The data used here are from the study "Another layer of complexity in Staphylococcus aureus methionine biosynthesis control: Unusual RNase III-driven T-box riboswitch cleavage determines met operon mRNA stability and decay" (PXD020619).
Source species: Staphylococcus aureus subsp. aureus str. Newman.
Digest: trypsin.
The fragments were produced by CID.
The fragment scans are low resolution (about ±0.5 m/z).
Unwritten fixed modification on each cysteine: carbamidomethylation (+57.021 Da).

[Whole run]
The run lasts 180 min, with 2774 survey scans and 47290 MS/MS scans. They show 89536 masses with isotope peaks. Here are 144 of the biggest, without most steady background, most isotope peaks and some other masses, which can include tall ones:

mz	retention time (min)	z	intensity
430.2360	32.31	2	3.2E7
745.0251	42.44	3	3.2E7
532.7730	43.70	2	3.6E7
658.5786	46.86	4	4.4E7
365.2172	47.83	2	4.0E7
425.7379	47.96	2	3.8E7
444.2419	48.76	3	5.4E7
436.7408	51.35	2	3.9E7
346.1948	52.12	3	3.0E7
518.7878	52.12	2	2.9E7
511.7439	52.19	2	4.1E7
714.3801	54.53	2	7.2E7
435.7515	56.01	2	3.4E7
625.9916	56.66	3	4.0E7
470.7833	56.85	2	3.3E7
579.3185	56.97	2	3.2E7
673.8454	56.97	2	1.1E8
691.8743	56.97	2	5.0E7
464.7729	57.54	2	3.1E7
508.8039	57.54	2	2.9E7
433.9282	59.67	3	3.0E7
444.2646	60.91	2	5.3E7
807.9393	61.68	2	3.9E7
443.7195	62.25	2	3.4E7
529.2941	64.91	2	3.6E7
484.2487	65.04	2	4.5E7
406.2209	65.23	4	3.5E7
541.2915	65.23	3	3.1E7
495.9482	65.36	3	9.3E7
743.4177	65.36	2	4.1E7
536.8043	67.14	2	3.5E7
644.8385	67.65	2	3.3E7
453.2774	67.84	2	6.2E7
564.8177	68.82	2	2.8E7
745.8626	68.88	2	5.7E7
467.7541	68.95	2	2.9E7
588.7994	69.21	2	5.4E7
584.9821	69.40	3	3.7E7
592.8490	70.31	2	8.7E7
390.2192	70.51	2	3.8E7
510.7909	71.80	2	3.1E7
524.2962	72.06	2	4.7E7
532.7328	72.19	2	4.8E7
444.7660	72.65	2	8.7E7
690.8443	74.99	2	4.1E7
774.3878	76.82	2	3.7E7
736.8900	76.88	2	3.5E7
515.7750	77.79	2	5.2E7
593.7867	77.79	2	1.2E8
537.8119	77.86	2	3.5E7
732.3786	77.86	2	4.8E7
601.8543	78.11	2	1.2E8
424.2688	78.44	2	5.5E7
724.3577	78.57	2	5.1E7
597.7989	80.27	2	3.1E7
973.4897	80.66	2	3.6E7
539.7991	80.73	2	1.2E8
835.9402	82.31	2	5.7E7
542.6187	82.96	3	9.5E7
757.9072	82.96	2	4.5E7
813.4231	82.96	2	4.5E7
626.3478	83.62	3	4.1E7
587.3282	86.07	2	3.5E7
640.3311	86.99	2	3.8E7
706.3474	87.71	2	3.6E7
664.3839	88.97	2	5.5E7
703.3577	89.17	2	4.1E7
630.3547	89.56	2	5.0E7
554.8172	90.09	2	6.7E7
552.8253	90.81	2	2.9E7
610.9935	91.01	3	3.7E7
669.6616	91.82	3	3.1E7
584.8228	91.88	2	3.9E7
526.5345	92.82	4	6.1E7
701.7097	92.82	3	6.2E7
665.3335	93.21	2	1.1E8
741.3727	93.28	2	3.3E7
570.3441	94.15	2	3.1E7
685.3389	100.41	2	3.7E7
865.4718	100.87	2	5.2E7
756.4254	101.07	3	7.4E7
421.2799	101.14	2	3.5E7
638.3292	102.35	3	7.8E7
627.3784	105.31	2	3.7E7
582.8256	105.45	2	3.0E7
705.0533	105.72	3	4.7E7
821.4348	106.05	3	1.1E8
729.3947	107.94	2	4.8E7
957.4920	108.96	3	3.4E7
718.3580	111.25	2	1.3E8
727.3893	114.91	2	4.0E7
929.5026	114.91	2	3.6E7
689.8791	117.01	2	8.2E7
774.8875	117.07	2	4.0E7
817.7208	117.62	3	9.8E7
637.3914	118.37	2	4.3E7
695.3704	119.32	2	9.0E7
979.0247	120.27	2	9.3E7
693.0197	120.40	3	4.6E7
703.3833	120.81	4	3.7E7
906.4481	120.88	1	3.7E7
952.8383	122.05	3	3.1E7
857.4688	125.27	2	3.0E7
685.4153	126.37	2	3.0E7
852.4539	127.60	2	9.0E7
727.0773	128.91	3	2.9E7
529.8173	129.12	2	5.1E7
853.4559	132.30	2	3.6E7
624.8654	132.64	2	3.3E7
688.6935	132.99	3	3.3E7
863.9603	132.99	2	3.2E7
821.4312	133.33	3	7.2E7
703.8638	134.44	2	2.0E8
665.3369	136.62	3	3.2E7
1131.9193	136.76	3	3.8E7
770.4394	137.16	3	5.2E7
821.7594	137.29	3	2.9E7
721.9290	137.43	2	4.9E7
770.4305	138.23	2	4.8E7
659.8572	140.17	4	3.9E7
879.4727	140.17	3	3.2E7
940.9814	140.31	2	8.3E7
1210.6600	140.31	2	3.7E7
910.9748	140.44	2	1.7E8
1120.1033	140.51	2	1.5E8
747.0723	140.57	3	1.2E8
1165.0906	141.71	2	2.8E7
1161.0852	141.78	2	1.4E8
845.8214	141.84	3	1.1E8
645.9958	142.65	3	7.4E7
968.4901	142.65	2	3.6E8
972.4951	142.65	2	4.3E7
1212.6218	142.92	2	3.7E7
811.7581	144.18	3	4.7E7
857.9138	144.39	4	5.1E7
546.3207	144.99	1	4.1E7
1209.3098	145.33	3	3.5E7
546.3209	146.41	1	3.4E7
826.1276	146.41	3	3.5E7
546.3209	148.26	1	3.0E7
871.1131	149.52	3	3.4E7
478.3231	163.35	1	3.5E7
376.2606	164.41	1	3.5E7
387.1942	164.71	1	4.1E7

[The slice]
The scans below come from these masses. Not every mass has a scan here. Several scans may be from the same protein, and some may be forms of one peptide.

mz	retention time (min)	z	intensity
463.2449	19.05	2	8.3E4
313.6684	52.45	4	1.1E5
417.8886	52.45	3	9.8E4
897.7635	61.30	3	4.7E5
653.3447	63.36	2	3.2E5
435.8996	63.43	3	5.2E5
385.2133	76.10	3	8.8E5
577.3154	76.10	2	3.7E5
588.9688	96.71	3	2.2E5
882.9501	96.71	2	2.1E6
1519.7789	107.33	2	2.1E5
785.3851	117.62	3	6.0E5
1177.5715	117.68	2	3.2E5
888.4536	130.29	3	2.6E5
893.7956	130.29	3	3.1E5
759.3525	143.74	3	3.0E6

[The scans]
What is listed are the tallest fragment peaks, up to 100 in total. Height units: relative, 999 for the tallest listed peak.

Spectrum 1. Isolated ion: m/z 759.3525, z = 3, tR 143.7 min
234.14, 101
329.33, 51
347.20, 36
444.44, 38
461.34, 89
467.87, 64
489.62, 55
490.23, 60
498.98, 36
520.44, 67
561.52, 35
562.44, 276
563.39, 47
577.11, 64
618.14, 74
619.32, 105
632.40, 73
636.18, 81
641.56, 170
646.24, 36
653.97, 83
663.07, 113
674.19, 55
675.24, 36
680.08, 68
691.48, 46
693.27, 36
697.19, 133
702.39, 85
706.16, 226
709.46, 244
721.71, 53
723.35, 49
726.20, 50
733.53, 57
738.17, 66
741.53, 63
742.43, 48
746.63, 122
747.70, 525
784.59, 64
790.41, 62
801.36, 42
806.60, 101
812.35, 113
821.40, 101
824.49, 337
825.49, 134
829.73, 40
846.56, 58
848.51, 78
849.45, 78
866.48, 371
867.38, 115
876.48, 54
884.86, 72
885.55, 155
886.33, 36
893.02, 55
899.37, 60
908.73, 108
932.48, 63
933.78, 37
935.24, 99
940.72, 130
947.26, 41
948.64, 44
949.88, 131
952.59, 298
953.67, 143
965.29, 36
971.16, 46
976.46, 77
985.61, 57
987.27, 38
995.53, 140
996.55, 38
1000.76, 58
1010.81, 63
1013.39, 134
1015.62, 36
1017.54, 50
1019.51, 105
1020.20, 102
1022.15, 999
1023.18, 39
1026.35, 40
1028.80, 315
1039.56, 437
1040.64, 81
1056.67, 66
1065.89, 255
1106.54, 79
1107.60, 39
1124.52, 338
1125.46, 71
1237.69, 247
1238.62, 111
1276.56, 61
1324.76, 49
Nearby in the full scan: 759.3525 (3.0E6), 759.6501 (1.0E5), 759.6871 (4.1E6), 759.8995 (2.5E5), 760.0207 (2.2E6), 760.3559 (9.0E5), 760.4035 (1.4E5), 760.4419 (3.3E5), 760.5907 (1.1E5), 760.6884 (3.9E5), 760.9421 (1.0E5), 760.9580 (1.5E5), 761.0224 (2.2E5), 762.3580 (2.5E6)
Assignment: GYSAEQMVEELSQDFTNISK
Conf.: high
From: Ferritin/DPS domain-containing protein (NWMN_2043, A0A0H3KI14)
Identified fragments: y2 = 234.14 | y4 = 461.34 | y5 = 562.44 | y6 = 709.46 | y7 = 824.49 | y8 = 952.59 | y9 = 1039.56 | y11^2 = 641.56 | y12^2 = 706.16 | y16^2 = 949.88 | y18^2 = 1028.80 | b8 = 866.48 | b9 = 995.53 | b10 = 1124.52 | b11 = 1237.69 | b12 = 1324.76 | b12^2 = 663.07 | b16^2 = 908.73 | b18^2 = 1022.15 | b19^2 = 1065.89 | y3-H2O = 329.33 | y6-H2O = 691.48 | y13-H2O^2 = 746.63 | y16-H2O^2 = 940.72 | b10-H2O = 1106.54 | b12-H2O^2 = 653.97 | b11^2 or b6-NH3 = 619.32 | y5 isotope = 563.39 | y7 isotope = 825.49 | b8 isotope = 867.38 | y8 isotope = 953.67 | b9 isotope = 996.55 | y9 isotope = 1040.64 | b10-H2O isotope = 1107.60 | b10 isotope = 1125.46 | b11 isotope = 1238.62

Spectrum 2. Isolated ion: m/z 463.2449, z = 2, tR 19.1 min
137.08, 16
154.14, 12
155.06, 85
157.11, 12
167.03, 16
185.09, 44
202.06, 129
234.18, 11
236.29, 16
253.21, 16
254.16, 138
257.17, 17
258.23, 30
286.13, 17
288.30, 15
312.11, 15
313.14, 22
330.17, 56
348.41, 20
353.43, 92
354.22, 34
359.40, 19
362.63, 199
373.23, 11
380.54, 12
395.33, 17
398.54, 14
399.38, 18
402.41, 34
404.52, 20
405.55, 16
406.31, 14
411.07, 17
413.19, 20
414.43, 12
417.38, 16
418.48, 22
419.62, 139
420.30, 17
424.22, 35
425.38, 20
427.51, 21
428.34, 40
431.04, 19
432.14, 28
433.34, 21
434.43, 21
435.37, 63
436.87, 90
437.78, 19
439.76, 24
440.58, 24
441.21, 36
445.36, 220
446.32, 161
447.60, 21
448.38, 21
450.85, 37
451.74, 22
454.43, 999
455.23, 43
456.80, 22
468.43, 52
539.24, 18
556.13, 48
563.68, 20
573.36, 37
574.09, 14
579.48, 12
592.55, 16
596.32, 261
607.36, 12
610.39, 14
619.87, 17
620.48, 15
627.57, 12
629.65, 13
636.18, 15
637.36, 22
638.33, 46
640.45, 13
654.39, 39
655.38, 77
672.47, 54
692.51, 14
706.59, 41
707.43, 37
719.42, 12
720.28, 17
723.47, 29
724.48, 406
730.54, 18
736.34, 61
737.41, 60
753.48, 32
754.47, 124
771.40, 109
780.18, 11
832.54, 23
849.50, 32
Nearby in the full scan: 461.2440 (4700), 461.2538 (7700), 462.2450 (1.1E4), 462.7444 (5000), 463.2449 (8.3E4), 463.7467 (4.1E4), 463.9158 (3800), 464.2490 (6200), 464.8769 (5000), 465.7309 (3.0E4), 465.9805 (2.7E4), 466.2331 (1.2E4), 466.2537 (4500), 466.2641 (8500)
Assignment: SNQQDVVK[Label:13C(6)15N(2)]
Conf.: high
From: Ferritin/DPS domain-containing protein (NWMN_2043, A0A0H3KI14)
Identified fragments: y1 = 155.06 | y2 = 254.16 | y3 = 353.43 | y4 = 468.43 | y5 = 596.32 | y6 = 724.48 | y6^2 = 362.63 | y7^2 = 419.62 | b2 = 202.06 | b3 = 330.17 | b5 = 573.36 | b6 = 672.47 | b7 = 771.40 | b2-NH3 = 185.09 | b3-NH3 = 313.14 | b4-NH3 = 441.21 | b6-H2O = 654.39 | b6-NH3 = 655.38 | b7-H2O = 753.48 | b7-NH3 = 754.47 | precursor-H2O^2 = 454.43

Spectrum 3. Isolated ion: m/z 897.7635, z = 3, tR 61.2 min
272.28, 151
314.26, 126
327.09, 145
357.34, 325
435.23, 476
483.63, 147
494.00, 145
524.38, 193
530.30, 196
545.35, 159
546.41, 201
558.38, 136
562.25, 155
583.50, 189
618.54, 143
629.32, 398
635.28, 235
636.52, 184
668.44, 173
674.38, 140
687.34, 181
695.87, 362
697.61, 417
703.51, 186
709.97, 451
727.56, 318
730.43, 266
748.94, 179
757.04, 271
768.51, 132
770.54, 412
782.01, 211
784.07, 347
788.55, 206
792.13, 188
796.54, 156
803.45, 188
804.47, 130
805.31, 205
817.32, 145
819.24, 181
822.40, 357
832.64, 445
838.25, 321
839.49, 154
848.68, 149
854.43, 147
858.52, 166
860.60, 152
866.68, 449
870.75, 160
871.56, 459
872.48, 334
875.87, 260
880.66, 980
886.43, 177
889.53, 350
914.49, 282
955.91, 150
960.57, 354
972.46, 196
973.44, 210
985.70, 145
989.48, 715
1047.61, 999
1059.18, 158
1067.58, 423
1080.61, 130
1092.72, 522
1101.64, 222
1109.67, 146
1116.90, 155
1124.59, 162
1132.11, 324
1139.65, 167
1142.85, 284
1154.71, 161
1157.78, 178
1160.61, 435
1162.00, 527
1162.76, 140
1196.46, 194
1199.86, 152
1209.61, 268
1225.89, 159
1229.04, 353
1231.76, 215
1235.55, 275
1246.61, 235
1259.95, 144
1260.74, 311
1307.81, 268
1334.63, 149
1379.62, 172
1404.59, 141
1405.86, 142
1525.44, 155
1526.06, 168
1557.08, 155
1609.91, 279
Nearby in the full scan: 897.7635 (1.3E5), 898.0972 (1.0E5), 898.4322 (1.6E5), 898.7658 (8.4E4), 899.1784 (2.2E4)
Assignment: EAAK[Label:13C(6)15N(2)]GYSAEQMVEELSQDFTNISK[Label:13C(6)15N(2)]
Conf.: medium
From: Ferritin/DPS domain-containing protein (NWMN_2043, A0A0H3KI14), if the peptide is right
Identified fragments: y7 = 832.64 | y8 = 960.57 | y9 = 1047.61 | y9^2 = 524.38 | y10 = 1160.61 | y12^2 = 709.97 | y20^2 = 1142.85 | b3 = 272.28 | b16^2 = 866.68 | b22^2 = 1225.89 | b8-H2O = 768.51

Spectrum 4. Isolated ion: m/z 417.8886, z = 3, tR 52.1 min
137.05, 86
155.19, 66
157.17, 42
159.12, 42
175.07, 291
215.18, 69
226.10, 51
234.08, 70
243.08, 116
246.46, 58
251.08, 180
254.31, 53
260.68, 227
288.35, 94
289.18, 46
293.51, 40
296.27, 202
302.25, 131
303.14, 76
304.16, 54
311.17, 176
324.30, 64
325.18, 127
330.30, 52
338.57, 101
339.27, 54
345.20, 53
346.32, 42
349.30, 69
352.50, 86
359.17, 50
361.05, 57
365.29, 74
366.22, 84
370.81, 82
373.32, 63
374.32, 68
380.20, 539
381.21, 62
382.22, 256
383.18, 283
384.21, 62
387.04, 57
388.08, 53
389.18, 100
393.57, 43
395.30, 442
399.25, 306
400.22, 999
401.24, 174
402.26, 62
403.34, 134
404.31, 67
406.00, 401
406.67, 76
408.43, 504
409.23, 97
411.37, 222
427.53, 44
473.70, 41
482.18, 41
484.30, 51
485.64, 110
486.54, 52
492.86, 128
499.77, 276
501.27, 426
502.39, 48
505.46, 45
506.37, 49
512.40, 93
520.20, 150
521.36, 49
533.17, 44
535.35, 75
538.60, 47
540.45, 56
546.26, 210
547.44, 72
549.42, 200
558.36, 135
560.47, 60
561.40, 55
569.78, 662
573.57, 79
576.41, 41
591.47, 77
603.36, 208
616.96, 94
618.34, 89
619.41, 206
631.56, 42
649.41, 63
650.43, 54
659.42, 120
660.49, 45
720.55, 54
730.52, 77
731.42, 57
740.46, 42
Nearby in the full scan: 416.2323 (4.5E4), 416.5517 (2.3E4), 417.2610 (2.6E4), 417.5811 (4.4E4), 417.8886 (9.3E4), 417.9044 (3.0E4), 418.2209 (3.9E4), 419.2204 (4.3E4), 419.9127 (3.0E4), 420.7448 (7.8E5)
Assignment: LHNFHWYVK[Label:13C(6)15N(2)]
Conf.: high
From: Ferritin/DPS domain-containing protein (NWMN_2043, A0A0H3KI14)
Identified fragments: y1 = 155.19 | y2 = 254.31 | y4 = 603.36 | y4^2 = 302.25 | y5 = 740.46 | y5^2 = 370.81 | y7^2 = 501.27 | y8^2 = 569.78 | y8^3 = 380.20 | b2 = 251.08 | b3 = 365.29 | b4 = 512.40 | b5 = 649.41 | b5^2 = 325.18 | b7^2 = 499.77 | b8^2 = 549.42 | y1-H2O = 137.05 | y3-H2O = 399.25 | Imm-W = 159.12

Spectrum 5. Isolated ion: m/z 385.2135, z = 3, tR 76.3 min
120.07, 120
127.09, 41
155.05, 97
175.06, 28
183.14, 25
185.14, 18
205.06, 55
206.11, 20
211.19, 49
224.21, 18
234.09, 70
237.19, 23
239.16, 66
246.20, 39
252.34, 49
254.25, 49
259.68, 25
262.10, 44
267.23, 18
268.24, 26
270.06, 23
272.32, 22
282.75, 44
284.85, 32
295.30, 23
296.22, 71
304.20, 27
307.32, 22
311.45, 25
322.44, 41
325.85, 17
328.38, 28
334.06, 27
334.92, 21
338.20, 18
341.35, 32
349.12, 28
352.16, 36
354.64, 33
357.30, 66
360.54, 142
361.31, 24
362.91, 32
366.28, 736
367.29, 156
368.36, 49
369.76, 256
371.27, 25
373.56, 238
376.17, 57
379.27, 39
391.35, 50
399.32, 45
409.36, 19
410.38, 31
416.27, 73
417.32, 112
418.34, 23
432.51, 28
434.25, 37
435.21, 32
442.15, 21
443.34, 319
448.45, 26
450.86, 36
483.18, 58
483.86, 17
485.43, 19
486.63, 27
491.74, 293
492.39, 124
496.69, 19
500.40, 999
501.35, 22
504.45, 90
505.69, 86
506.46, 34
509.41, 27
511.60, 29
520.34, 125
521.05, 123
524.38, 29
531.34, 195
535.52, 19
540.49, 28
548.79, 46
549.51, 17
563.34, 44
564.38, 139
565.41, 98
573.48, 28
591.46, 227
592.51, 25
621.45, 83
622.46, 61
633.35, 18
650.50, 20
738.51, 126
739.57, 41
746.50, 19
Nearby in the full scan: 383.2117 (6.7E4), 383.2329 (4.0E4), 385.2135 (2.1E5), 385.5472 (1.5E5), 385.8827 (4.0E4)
Assignment: GPNFFSLHVK[Label:13C(6)15N(2)]
Conf.: high
From: Ferritin/DPS domain-containing protein (NWMN_2043, A0A0H3KI14)
Identified fragments: y2 = 254.25 | y3 = 391.35 | y4 = 504.45 | y5 = 591.46 | y6 = 738.51 | y6^2 = 369.76 | y7^2 = 443.34 | y9^3 = 366.28 | b4 = 416.27 | b5 = 563.34 | y1 or b2 = 155.05 | y8^2 or b9^2 = 500.40 | Imm-F = 120.07 | y5 isotope = 592.51 | y6 isotope = 739.57

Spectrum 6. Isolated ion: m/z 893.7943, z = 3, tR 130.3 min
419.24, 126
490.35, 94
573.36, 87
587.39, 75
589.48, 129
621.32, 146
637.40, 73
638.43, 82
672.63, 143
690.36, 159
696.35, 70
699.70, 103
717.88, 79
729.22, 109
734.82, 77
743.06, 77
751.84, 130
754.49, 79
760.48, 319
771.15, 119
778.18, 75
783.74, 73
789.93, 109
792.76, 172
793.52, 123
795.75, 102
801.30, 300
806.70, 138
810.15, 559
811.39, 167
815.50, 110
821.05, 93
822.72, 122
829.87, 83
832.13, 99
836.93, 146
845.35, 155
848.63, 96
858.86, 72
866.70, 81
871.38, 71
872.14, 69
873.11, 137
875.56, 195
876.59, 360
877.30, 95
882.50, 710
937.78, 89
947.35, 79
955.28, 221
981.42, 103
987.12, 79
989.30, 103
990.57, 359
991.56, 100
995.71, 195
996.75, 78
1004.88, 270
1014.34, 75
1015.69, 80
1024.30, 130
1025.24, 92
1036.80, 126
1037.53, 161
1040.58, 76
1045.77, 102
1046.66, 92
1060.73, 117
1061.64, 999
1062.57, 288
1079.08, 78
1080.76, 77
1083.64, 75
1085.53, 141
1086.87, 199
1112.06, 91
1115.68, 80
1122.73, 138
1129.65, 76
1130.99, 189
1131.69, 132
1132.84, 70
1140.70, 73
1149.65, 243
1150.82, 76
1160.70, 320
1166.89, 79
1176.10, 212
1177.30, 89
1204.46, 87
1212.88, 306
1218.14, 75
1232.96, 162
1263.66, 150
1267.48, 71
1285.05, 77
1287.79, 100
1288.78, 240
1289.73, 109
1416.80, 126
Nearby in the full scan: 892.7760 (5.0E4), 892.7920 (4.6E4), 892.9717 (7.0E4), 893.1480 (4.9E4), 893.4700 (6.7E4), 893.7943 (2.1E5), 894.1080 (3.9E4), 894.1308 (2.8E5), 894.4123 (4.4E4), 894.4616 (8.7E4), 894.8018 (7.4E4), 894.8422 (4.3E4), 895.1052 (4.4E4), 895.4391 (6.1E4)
Assignment: SNQQDVVK[Label:13C(6)15N(2)]ELNQQVANWTVAYTK[Label:13C(6)15N(2)]
Conf.: high
From: Ferritin/DPS domain-containing protein (NWMN_2043, A0A0H3KI14)
Identified fragments: y3 = 419.24 | y4 = 490.35 | y5 = 589.48 | y6 = 690.36 | y7 = 876.59 | y8 = 990.57 | y9 = 1061.64 | y10 = 1160.70 | y11 = 1288.78 | y12 = 1416.80 | y14^2 = 822.72 | y16^2 = 955.28 | y17^2 = 1004.88 | b5 = 573.36 | b10 = 1149.65 | b12^2 = 696.35 | b13^2 = 760.48 | b14^2 = 810.15 | b21^2 = 1212.88 | b7-NH3 = 754.49 | b17^2 or y17-H2O^2 = 995.71 | y8 isotope = 991.56 | y9 isotope = 1062.57 | b10 isotope = 1150.82 | y11 isotope = 1289.73

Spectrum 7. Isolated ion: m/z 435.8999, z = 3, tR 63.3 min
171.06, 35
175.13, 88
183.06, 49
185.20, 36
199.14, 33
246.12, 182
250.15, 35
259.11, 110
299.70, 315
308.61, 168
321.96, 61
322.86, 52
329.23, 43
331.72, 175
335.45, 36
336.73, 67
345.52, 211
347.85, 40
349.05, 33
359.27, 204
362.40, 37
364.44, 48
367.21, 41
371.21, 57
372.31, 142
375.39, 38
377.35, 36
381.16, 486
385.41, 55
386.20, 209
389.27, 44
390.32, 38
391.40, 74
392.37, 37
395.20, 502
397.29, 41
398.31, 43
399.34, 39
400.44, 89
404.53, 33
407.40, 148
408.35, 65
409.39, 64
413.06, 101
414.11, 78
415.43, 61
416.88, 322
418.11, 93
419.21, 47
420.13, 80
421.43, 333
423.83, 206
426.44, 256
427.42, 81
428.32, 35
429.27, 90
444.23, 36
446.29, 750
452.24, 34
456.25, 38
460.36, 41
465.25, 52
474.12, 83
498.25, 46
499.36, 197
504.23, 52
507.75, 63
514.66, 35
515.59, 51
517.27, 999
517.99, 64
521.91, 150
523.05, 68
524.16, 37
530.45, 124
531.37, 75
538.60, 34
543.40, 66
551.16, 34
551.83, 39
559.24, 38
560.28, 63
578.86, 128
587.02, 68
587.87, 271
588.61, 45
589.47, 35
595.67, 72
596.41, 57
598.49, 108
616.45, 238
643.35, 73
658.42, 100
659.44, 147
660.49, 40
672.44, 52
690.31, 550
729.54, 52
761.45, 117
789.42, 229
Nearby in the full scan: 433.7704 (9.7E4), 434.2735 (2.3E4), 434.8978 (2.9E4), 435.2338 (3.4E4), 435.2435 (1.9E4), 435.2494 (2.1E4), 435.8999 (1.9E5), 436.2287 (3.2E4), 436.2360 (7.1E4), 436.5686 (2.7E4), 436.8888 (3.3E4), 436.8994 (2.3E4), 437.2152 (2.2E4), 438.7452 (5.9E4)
Assignment: MDKESVVASLAR
Conf.: high
From: Uncharacterized protein (ACR79_06565, W8TPW5)
Identified fragments: y1 = 175.13 | y2 = 246.12 | y3 = 359.27 | y4 = 446.29 | y5 = 517.27 | y6 = 616.45 | y6^2 = 308.61 | y10^2 = 530.45 | y11^2 = 587.87 | b4 = 504.23 | b6 = 690.31 | b7 = 789.42 | b7^2 = 395.20 | b9^2 = 474.12 | y4-NH3 = 429.27 | y5-H2O = 499.36 | y6-H2O^2 = 299.70 | y11-H2O^2 = 578.86

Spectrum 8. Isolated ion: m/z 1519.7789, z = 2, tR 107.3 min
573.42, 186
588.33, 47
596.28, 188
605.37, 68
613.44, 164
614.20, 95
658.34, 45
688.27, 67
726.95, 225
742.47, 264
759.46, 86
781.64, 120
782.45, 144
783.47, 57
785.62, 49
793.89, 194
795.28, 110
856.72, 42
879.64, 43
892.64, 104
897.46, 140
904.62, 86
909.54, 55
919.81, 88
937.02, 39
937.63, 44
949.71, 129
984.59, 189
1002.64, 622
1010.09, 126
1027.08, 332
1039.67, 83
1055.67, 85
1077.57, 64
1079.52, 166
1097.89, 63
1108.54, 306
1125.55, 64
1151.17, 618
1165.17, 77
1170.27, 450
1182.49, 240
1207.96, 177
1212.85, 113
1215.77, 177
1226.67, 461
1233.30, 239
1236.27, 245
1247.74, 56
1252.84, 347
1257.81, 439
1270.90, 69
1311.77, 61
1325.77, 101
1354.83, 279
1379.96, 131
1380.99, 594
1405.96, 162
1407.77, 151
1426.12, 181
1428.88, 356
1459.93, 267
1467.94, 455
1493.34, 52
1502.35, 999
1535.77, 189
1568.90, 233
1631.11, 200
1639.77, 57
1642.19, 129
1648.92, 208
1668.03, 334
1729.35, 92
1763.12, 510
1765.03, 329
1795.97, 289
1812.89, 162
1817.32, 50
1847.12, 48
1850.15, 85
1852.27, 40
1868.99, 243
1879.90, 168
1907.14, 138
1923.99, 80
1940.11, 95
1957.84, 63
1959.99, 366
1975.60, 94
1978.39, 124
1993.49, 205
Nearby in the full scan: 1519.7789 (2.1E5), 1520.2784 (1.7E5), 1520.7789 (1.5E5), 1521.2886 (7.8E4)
Assignment: FIQGVIEGASPASNVTSHQLEELELNQK
Conf.: high
From: Acylphosphatase (acyP, A6QGV5)
Identified fragments: y11 = 1380.99 | y12 = 1467.94 | y13 = 1568.90 | y14 = 1668.03 | y16 = 1868.99 | y17 = 1940.11 | y23^2 = 1247.74 | b6 = 658.34 | b13 = 1257.81 | b18 = 1795.97 | b19 = 1923.99 | y5-H2O = 613.44 | y7-NH3 = 856.72 | b9-H2O = 897.46 | b14-NH3 = 1354.83 | b19-NH3 = 1907.14 | a7 = 759.46 | b10-H2O or y8-H2O = 984.59 | y8 or b10 = 1002.64 | y25^2 or b25^2 = 1325.77

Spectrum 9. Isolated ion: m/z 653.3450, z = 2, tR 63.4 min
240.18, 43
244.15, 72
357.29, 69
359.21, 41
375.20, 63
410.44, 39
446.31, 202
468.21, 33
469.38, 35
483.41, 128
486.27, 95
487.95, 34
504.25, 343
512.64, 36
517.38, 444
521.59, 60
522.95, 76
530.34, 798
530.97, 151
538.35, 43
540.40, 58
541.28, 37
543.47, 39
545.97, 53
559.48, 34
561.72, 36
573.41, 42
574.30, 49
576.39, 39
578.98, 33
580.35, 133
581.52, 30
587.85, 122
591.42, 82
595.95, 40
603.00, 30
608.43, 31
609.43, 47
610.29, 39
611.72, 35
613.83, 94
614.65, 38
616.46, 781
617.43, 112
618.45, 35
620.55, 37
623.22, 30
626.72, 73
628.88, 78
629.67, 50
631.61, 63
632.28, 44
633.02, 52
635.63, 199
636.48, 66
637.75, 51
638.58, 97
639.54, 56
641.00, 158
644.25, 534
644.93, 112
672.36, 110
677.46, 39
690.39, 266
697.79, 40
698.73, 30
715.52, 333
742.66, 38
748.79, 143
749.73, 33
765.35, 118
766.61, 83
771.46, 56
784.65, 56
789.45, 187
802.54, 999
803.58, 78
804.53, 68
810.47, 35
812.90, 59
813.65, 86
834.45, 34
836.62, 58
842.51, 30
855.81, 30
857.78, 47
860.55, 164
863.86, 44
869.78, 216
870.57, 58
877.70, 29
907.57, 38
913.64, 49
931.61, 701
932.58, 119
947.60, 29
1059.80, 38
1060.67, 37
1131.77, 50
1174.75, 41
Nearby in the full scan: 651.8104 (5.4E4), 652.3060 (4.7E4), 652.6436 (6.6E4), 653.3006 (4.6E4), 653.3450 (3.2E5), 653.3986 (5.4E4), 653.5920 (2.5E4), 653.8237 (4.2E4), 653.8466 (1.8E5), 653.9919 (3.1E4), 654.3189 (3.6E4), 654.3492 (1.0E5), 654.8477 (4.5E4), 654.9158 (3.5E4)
The same neutral mass as scan 7, at another charge and at about the same time. The peaks in common include that scan's b4, b6, b7, y4, y5, y6, y10^2 and y11^2.
Assignment: MDKESVVASLAR
Conf.: high
From: Uncharacterized protein (ACR79_06565, W8TPW5)
Identified fragments: y4 = 446.31 | y5 = 517.38 | y6 = 616.46 | y7 = 715.52 | y8 = 802.54 | y9 = 931.61 | y10^2 = 530.34 | y11 = 1174.75 | y11^2 = 587.85 | b3 = 375.20 | b4 = 504.25 | b5 = 591.42 | b6 = 690.39 | b7 = 789.45 | b8 = 860.55 | b9 = 947.60 | b11 = 1131.77 | y9-H2O = 913.64 | b3-H2O = 357.29 | b4-H2O = 486.27 | b5-NH3 = 574.30 | b6-H2O = 672.36 | b7-H2O = 771.46 | b8-H2O = 842.51 | precursor-H2O^2 = 644.25 | y6 isotope = 617.43 | y8 isotope = 803.58 | y9 isotope = 932.58

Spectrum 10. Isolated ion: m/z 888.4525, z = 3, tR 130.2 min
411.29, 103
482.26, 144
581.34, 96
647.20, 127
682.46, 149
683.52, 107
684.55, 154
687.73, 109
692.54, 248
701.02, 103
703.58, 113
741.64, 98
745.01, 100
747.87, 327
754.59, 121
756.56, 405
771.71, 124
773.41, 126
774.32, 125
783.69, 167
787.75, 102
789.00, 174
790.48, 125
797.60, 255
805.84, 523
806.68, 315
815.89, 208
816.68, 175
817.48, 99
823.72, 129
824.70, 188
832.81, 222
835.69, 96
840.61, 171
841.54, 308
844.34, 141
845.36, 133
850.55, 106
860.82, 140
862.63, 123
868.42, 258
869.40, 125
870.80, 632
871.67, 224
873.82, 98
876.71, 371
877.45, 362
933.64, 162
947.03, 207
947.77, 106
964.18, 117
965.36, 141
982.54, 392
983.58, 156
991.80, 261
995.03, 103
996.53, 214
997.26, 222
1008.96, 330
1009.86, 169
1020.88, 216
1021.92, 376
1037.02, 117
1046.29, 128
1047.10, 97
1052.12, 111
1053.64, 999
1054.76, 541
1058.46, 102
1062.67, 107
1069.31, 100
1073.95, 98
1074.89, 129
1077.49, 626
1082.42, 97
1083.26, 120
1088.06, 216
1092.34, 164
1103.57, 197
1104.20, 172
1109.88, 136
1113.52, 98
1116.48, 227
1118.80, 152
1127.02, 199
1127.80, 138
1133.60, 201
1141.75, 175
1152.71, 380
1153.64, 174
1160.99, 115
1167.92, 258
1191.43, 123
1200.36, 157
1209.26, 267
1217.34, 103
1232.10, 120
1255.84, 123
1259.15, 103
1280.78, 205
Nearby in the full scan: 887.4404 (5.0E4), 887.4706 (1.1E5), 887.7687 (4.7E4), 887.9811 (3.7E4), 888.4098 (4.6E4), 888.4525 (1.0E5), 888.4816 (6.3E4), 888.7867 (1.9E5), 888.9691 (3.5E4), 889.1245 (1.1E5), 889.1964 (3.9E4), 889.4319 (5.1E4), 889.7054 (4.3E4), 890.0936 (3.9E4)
Assignment: SNQQDVVKELNQQVANWTVAYTK
Conf.: high
From: Ferritin/DPS domain-containing protein (NWMN_2043, A0A0H3KI14)
Identified fragments: y3 = 411.29 | y4 = 482.26 | y5 = 581.34 | y6 = 682.46 | y7 = 868.42 | y8 = 982.54 | y9 = 1053.64 | y10 = 1152.71 | y11 = 1280.78 | y16^2 = 947.03 | y17^2 = 996.53 | y18^2 = 1046.29 | y19^2 = 1103.57 | y20^2 = 1167.92 | b10 = 1141.75 | b12^2 = 692.54 | b13^2 = 756.56 | b14^2 = 805.84 | b15^2 = 841.54 | b17^2 = 991.80 | b22^2 = 1259.15 | y7 isotope = 869.40 | y8 isotope = 983.58 | y9 isotope = 1054.76 | y10 isotope = 1153.64

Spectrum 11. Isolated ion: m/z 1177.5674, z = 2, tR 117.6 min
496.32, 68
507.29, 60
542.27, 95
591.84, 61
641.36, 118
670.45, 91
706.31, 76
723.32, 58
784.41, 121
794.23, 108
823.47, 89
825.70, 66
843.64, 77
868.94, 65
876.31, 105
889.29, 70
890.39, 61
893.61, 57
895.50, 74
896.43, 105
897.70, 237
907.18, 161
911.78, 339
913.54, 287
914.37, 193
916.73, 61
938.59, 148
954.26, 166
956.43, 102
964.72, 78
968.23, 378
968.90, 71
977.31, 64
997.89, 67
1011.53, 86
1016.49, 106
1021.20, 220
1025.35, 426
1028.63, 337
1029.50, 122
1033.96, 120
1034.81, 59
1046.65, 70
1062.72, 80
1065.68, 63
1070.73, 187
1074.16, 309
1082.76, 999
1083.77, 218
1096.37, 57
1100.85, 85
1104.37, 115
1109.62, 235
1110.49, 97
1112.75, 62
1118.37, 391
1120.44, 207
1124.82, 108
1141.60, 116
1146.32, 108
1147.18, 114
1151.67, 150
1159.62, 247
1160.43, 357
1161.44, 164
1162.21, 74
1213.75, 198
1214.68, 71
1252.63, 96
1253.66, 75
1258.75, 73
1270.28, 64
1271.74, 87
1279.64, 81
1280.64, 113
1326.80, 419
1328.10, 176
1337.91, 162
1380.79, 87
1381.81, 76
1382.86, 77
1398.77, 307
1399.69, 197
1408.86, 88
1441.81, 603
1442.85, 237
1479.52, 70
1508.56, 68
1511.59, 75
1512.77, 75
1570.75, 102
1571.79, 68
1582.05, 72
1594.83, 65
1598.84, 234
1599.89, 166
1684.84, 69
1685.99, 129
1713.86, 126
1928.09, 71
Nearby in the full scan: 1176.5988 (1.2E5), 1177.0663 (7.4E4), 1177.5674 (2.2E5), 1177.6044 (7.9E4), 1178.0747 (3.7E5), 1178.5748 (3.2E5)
Assignment: DVVLDVDSIKEIDENHLNDAT
Conf.: high
From: Uncharacterized protein (ACR79_06565, W8TPW5)
Identified fragments: y6 = 670.45 | y7 = 784.41 | y8 = 913.54 | y9 = 1028.63 | y10 = 1141.60 | y12 = 1398.77 | y14 = 1598.84 | y15 = 1713.86 | y16^2 = 907.18 | y17 = 1928.09 | y17^2 = 964.72 | y18^2 = 1021.20 | y19^2 = 1070.73 | y20^2 = 1120.44 | b5 = 542.27 | b6 = 641.36 | b8 = 843.64 | b11 = 1213.75 | b12 = 1326.80 | b13 = 1441.81 | b14 = 1570.75 | b15 = 1684.84 | b16^2 = 911.78 | b17^2 = 968.23 | b18^2 = 1025.35 | b19^2 = 1082.76 | b20^2 = 1118.37 | y8-H2O = 895.50 | y8-NH3 = 896.43 | y9-NH3 = 1011.53 | y11-H2O = 1252.63 | b9-H2O = 938.59 | y8 isotope = 914.37 | y9 isotope = 1029.50 | b11 isotope = 1214.68 | y12 isotope = 1399.69 | b13 isotope = 1442.85 | b14 isotope = 1571.79 | y14 isotope = 1599.89

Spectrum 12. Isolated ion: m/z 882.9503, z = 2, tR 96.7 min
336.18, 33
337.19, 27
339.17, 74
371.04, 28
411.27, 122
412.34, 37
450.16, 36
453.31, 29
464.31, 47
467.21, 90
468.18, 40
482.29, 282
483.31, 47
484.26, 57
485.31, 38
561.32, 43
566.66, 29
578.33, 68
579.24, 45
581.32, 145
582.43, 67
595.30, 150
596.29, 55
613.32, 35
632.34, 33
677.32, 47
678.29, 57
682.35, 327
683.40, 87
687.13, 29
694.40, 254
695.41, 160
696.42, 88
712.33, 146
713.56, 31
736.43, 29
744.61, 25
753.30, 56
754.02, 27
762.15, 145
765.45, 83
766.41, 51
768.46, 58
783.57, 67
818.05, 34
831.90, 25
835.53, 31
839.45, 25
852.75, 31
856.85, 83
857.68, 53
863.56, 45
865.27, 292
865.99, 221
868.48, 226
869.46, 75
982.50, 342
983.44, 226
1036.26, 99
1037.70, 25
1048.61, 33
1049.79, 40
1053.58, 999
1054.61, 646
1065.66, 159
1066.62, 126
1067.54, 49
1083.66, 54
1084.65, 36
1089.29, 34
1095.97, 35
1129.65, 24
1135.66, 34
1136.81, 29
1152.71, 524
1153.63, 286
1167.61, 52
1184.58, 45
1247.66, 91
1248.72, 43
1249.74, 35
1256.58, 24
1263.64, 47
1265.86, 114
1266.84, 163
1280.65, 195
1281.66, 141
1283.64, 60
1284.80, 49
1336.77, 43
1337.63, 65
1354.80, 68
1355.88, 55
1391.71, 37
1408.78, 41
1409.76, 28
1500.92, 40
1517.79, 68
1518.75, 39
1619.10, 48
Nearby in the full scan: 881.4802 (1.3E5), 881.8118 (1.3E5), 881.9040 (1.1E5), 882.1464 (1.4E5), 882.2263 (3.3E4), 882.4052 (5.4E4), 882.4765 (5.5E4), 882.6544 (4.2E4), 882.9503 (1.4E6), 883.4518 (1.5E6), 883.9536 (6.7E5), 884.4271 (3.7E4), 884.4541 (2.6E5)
Against scan 10, this peptide measures about 898.45 Da lighter. Recurring here: scan 10's y4, y5, y6, y7, y8, y9, y10 and y11.
Assignment: ELNQQVANWTVAYTK
Conf.: high
From: Ferritin/DPS domain-containing protein (NWMN_2043, A0A0H3KI14)
Identified fragments: y3 = 411.27 | y4 = 482.29 | y5 = 581.32 | y6 = 682.35 | y7 = 868.48 | y8 = 982.50 | y9 = 1053.58 | y10 = 1152.71 | y11 = 1280.65 | y12 = 1408.78 | y13^2 = 762.15 | b5 = 613.32 | b6 = 712.33 | b9 = 1083.66 | b10 = 1184.58 | b11 = 1283.64 | b12 = 1354.80 | b13 = 1517.79 | y4-H2O = 464.31 | y10-NH3 = 1135.66 | y11-NH3 = 1263.64 | y12-NH3 = 1391.71 | b3-H2O = 339.17 | b4-H2O = 467.21 | b5-H2O = 595.30 | b6-H2O = 694.40 | b7-H2O = 765.45 | b9-H2O = 1065.66 | b10-NH3 = 1167.61 | b12-H2O = 1336.77 | b12-NH3 = 1337.63 | y3 isotope = 412.34 | y4 isotope = 483.31 | y5 isotope = 582.43 | y6 isotope = 683.40 | y8 isotope = 983.44 | y9 isotope = 1054.61 | b9-H2O isotope = 1066.62 | b9 isotope = 1084.65 | y10-NH3 isotope = 1136.81 | y10 isotope = 1153.63 | y11 isotope = 1281.66 | b11 isotope = 1284.80 | b12 isotope = 1355.88 | y12 isotope = 1409.76 | b13 isotope = 1518.75

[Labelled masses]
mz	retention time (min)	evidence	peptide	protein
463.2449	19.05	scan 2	SNQQDVVK[Label:13C(6)15N(2)]	Ferritin/DPS domain-containing protein (A0A0H3KI14)
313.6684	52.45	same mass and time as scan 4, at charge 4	LHNFHWYVK[Label:13C(6)15N(2)]	Ferritin/DPS domain-containing protein (A0A0H3KI14)
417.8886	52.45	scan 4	LHNFHWYVK[Label:13C(6)15N(2)]	Ferritin/DPS domain-containing protein (A0A0H3KI14)
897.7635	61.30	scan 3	EAAK[Label:13C(6)15N(2)]GYSAEQMVEELSQDFTNISK[Label:13C(6)15N(2)] (uncertain)	Ferritin/DPS domain-containing protein (A0A0H3KI14), if the peptide is right
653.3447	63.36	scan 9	MDKESVVASLAR	Uncharacterized protein (W8TPW5)
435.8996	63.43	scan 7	MDKESVVASLAR	Uncharacterized protein (W8TPW5)
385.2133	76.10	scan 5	GPNFFSLHVK[Label:13C(6)15N(2)]	Ferritin/DPS domain-containing protein (A0A0H3KI14)
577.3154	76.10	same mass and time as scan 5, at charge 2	GPNFFSLHVK[Label:13C(6)15N(2)]	Ferritin/DPS domain-containing protein (A0A0H3KI14)
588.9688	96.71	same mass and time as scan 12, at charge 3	ELNQQVANWTVAYTK	Ferritin/DPS domain-containing protein (A0A0H3KI14)
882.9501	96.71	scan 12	ELNQQVANWTVAYTK	Ferritin/DPS domain-containing protein (A0A0H3KI14)
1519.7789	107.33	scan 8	FIQGVIEGASPASNVTSHQLEELELNQK	acyP
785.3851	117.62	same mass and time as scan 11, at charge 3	DVVLDVDSIKEIDENHLNDAT	Uncharacterized protein (W8TPW5)
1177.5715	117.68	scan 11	DVVLDVDSIKEIDENHLNDAT	Uncharacterized protein (W8TPW5)
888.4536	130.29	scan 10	SNQQDVVKELNQQVANWTVAYTK	Ferritin/DPS domain-containing protein (A0A0H3KI14)
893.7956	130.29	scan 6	SNQQDVVK[Label:13C(6)15N(2)]ELNQQVANWTVAYTK[Label:13C(6)15N(2)]	Ferritin/DPS domain-containing protein (A0A0H3KI14)
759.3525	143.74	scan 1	GYSAEQMVEELSQDFTNISK	Ferritin/DPS domain-containing protein (A0A0H3KI14)

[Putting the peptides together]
- Scans 1, 2, 4, 5, 6, 10 and 12: 6 peptides of Ferritin/DPS domain-containing protein (NWMN_2043, A0A0H3KI14). These scans cover residues 2-43 and 88-107 of its 147 residues. Scan 3 may belong here too.
- Scans 7, 9 and 11: 2 peptides of Uncharacterized protein (ACR79_06565, W8TPW5). These scans cover residues 1-12 and 47-67 of its 67 residues.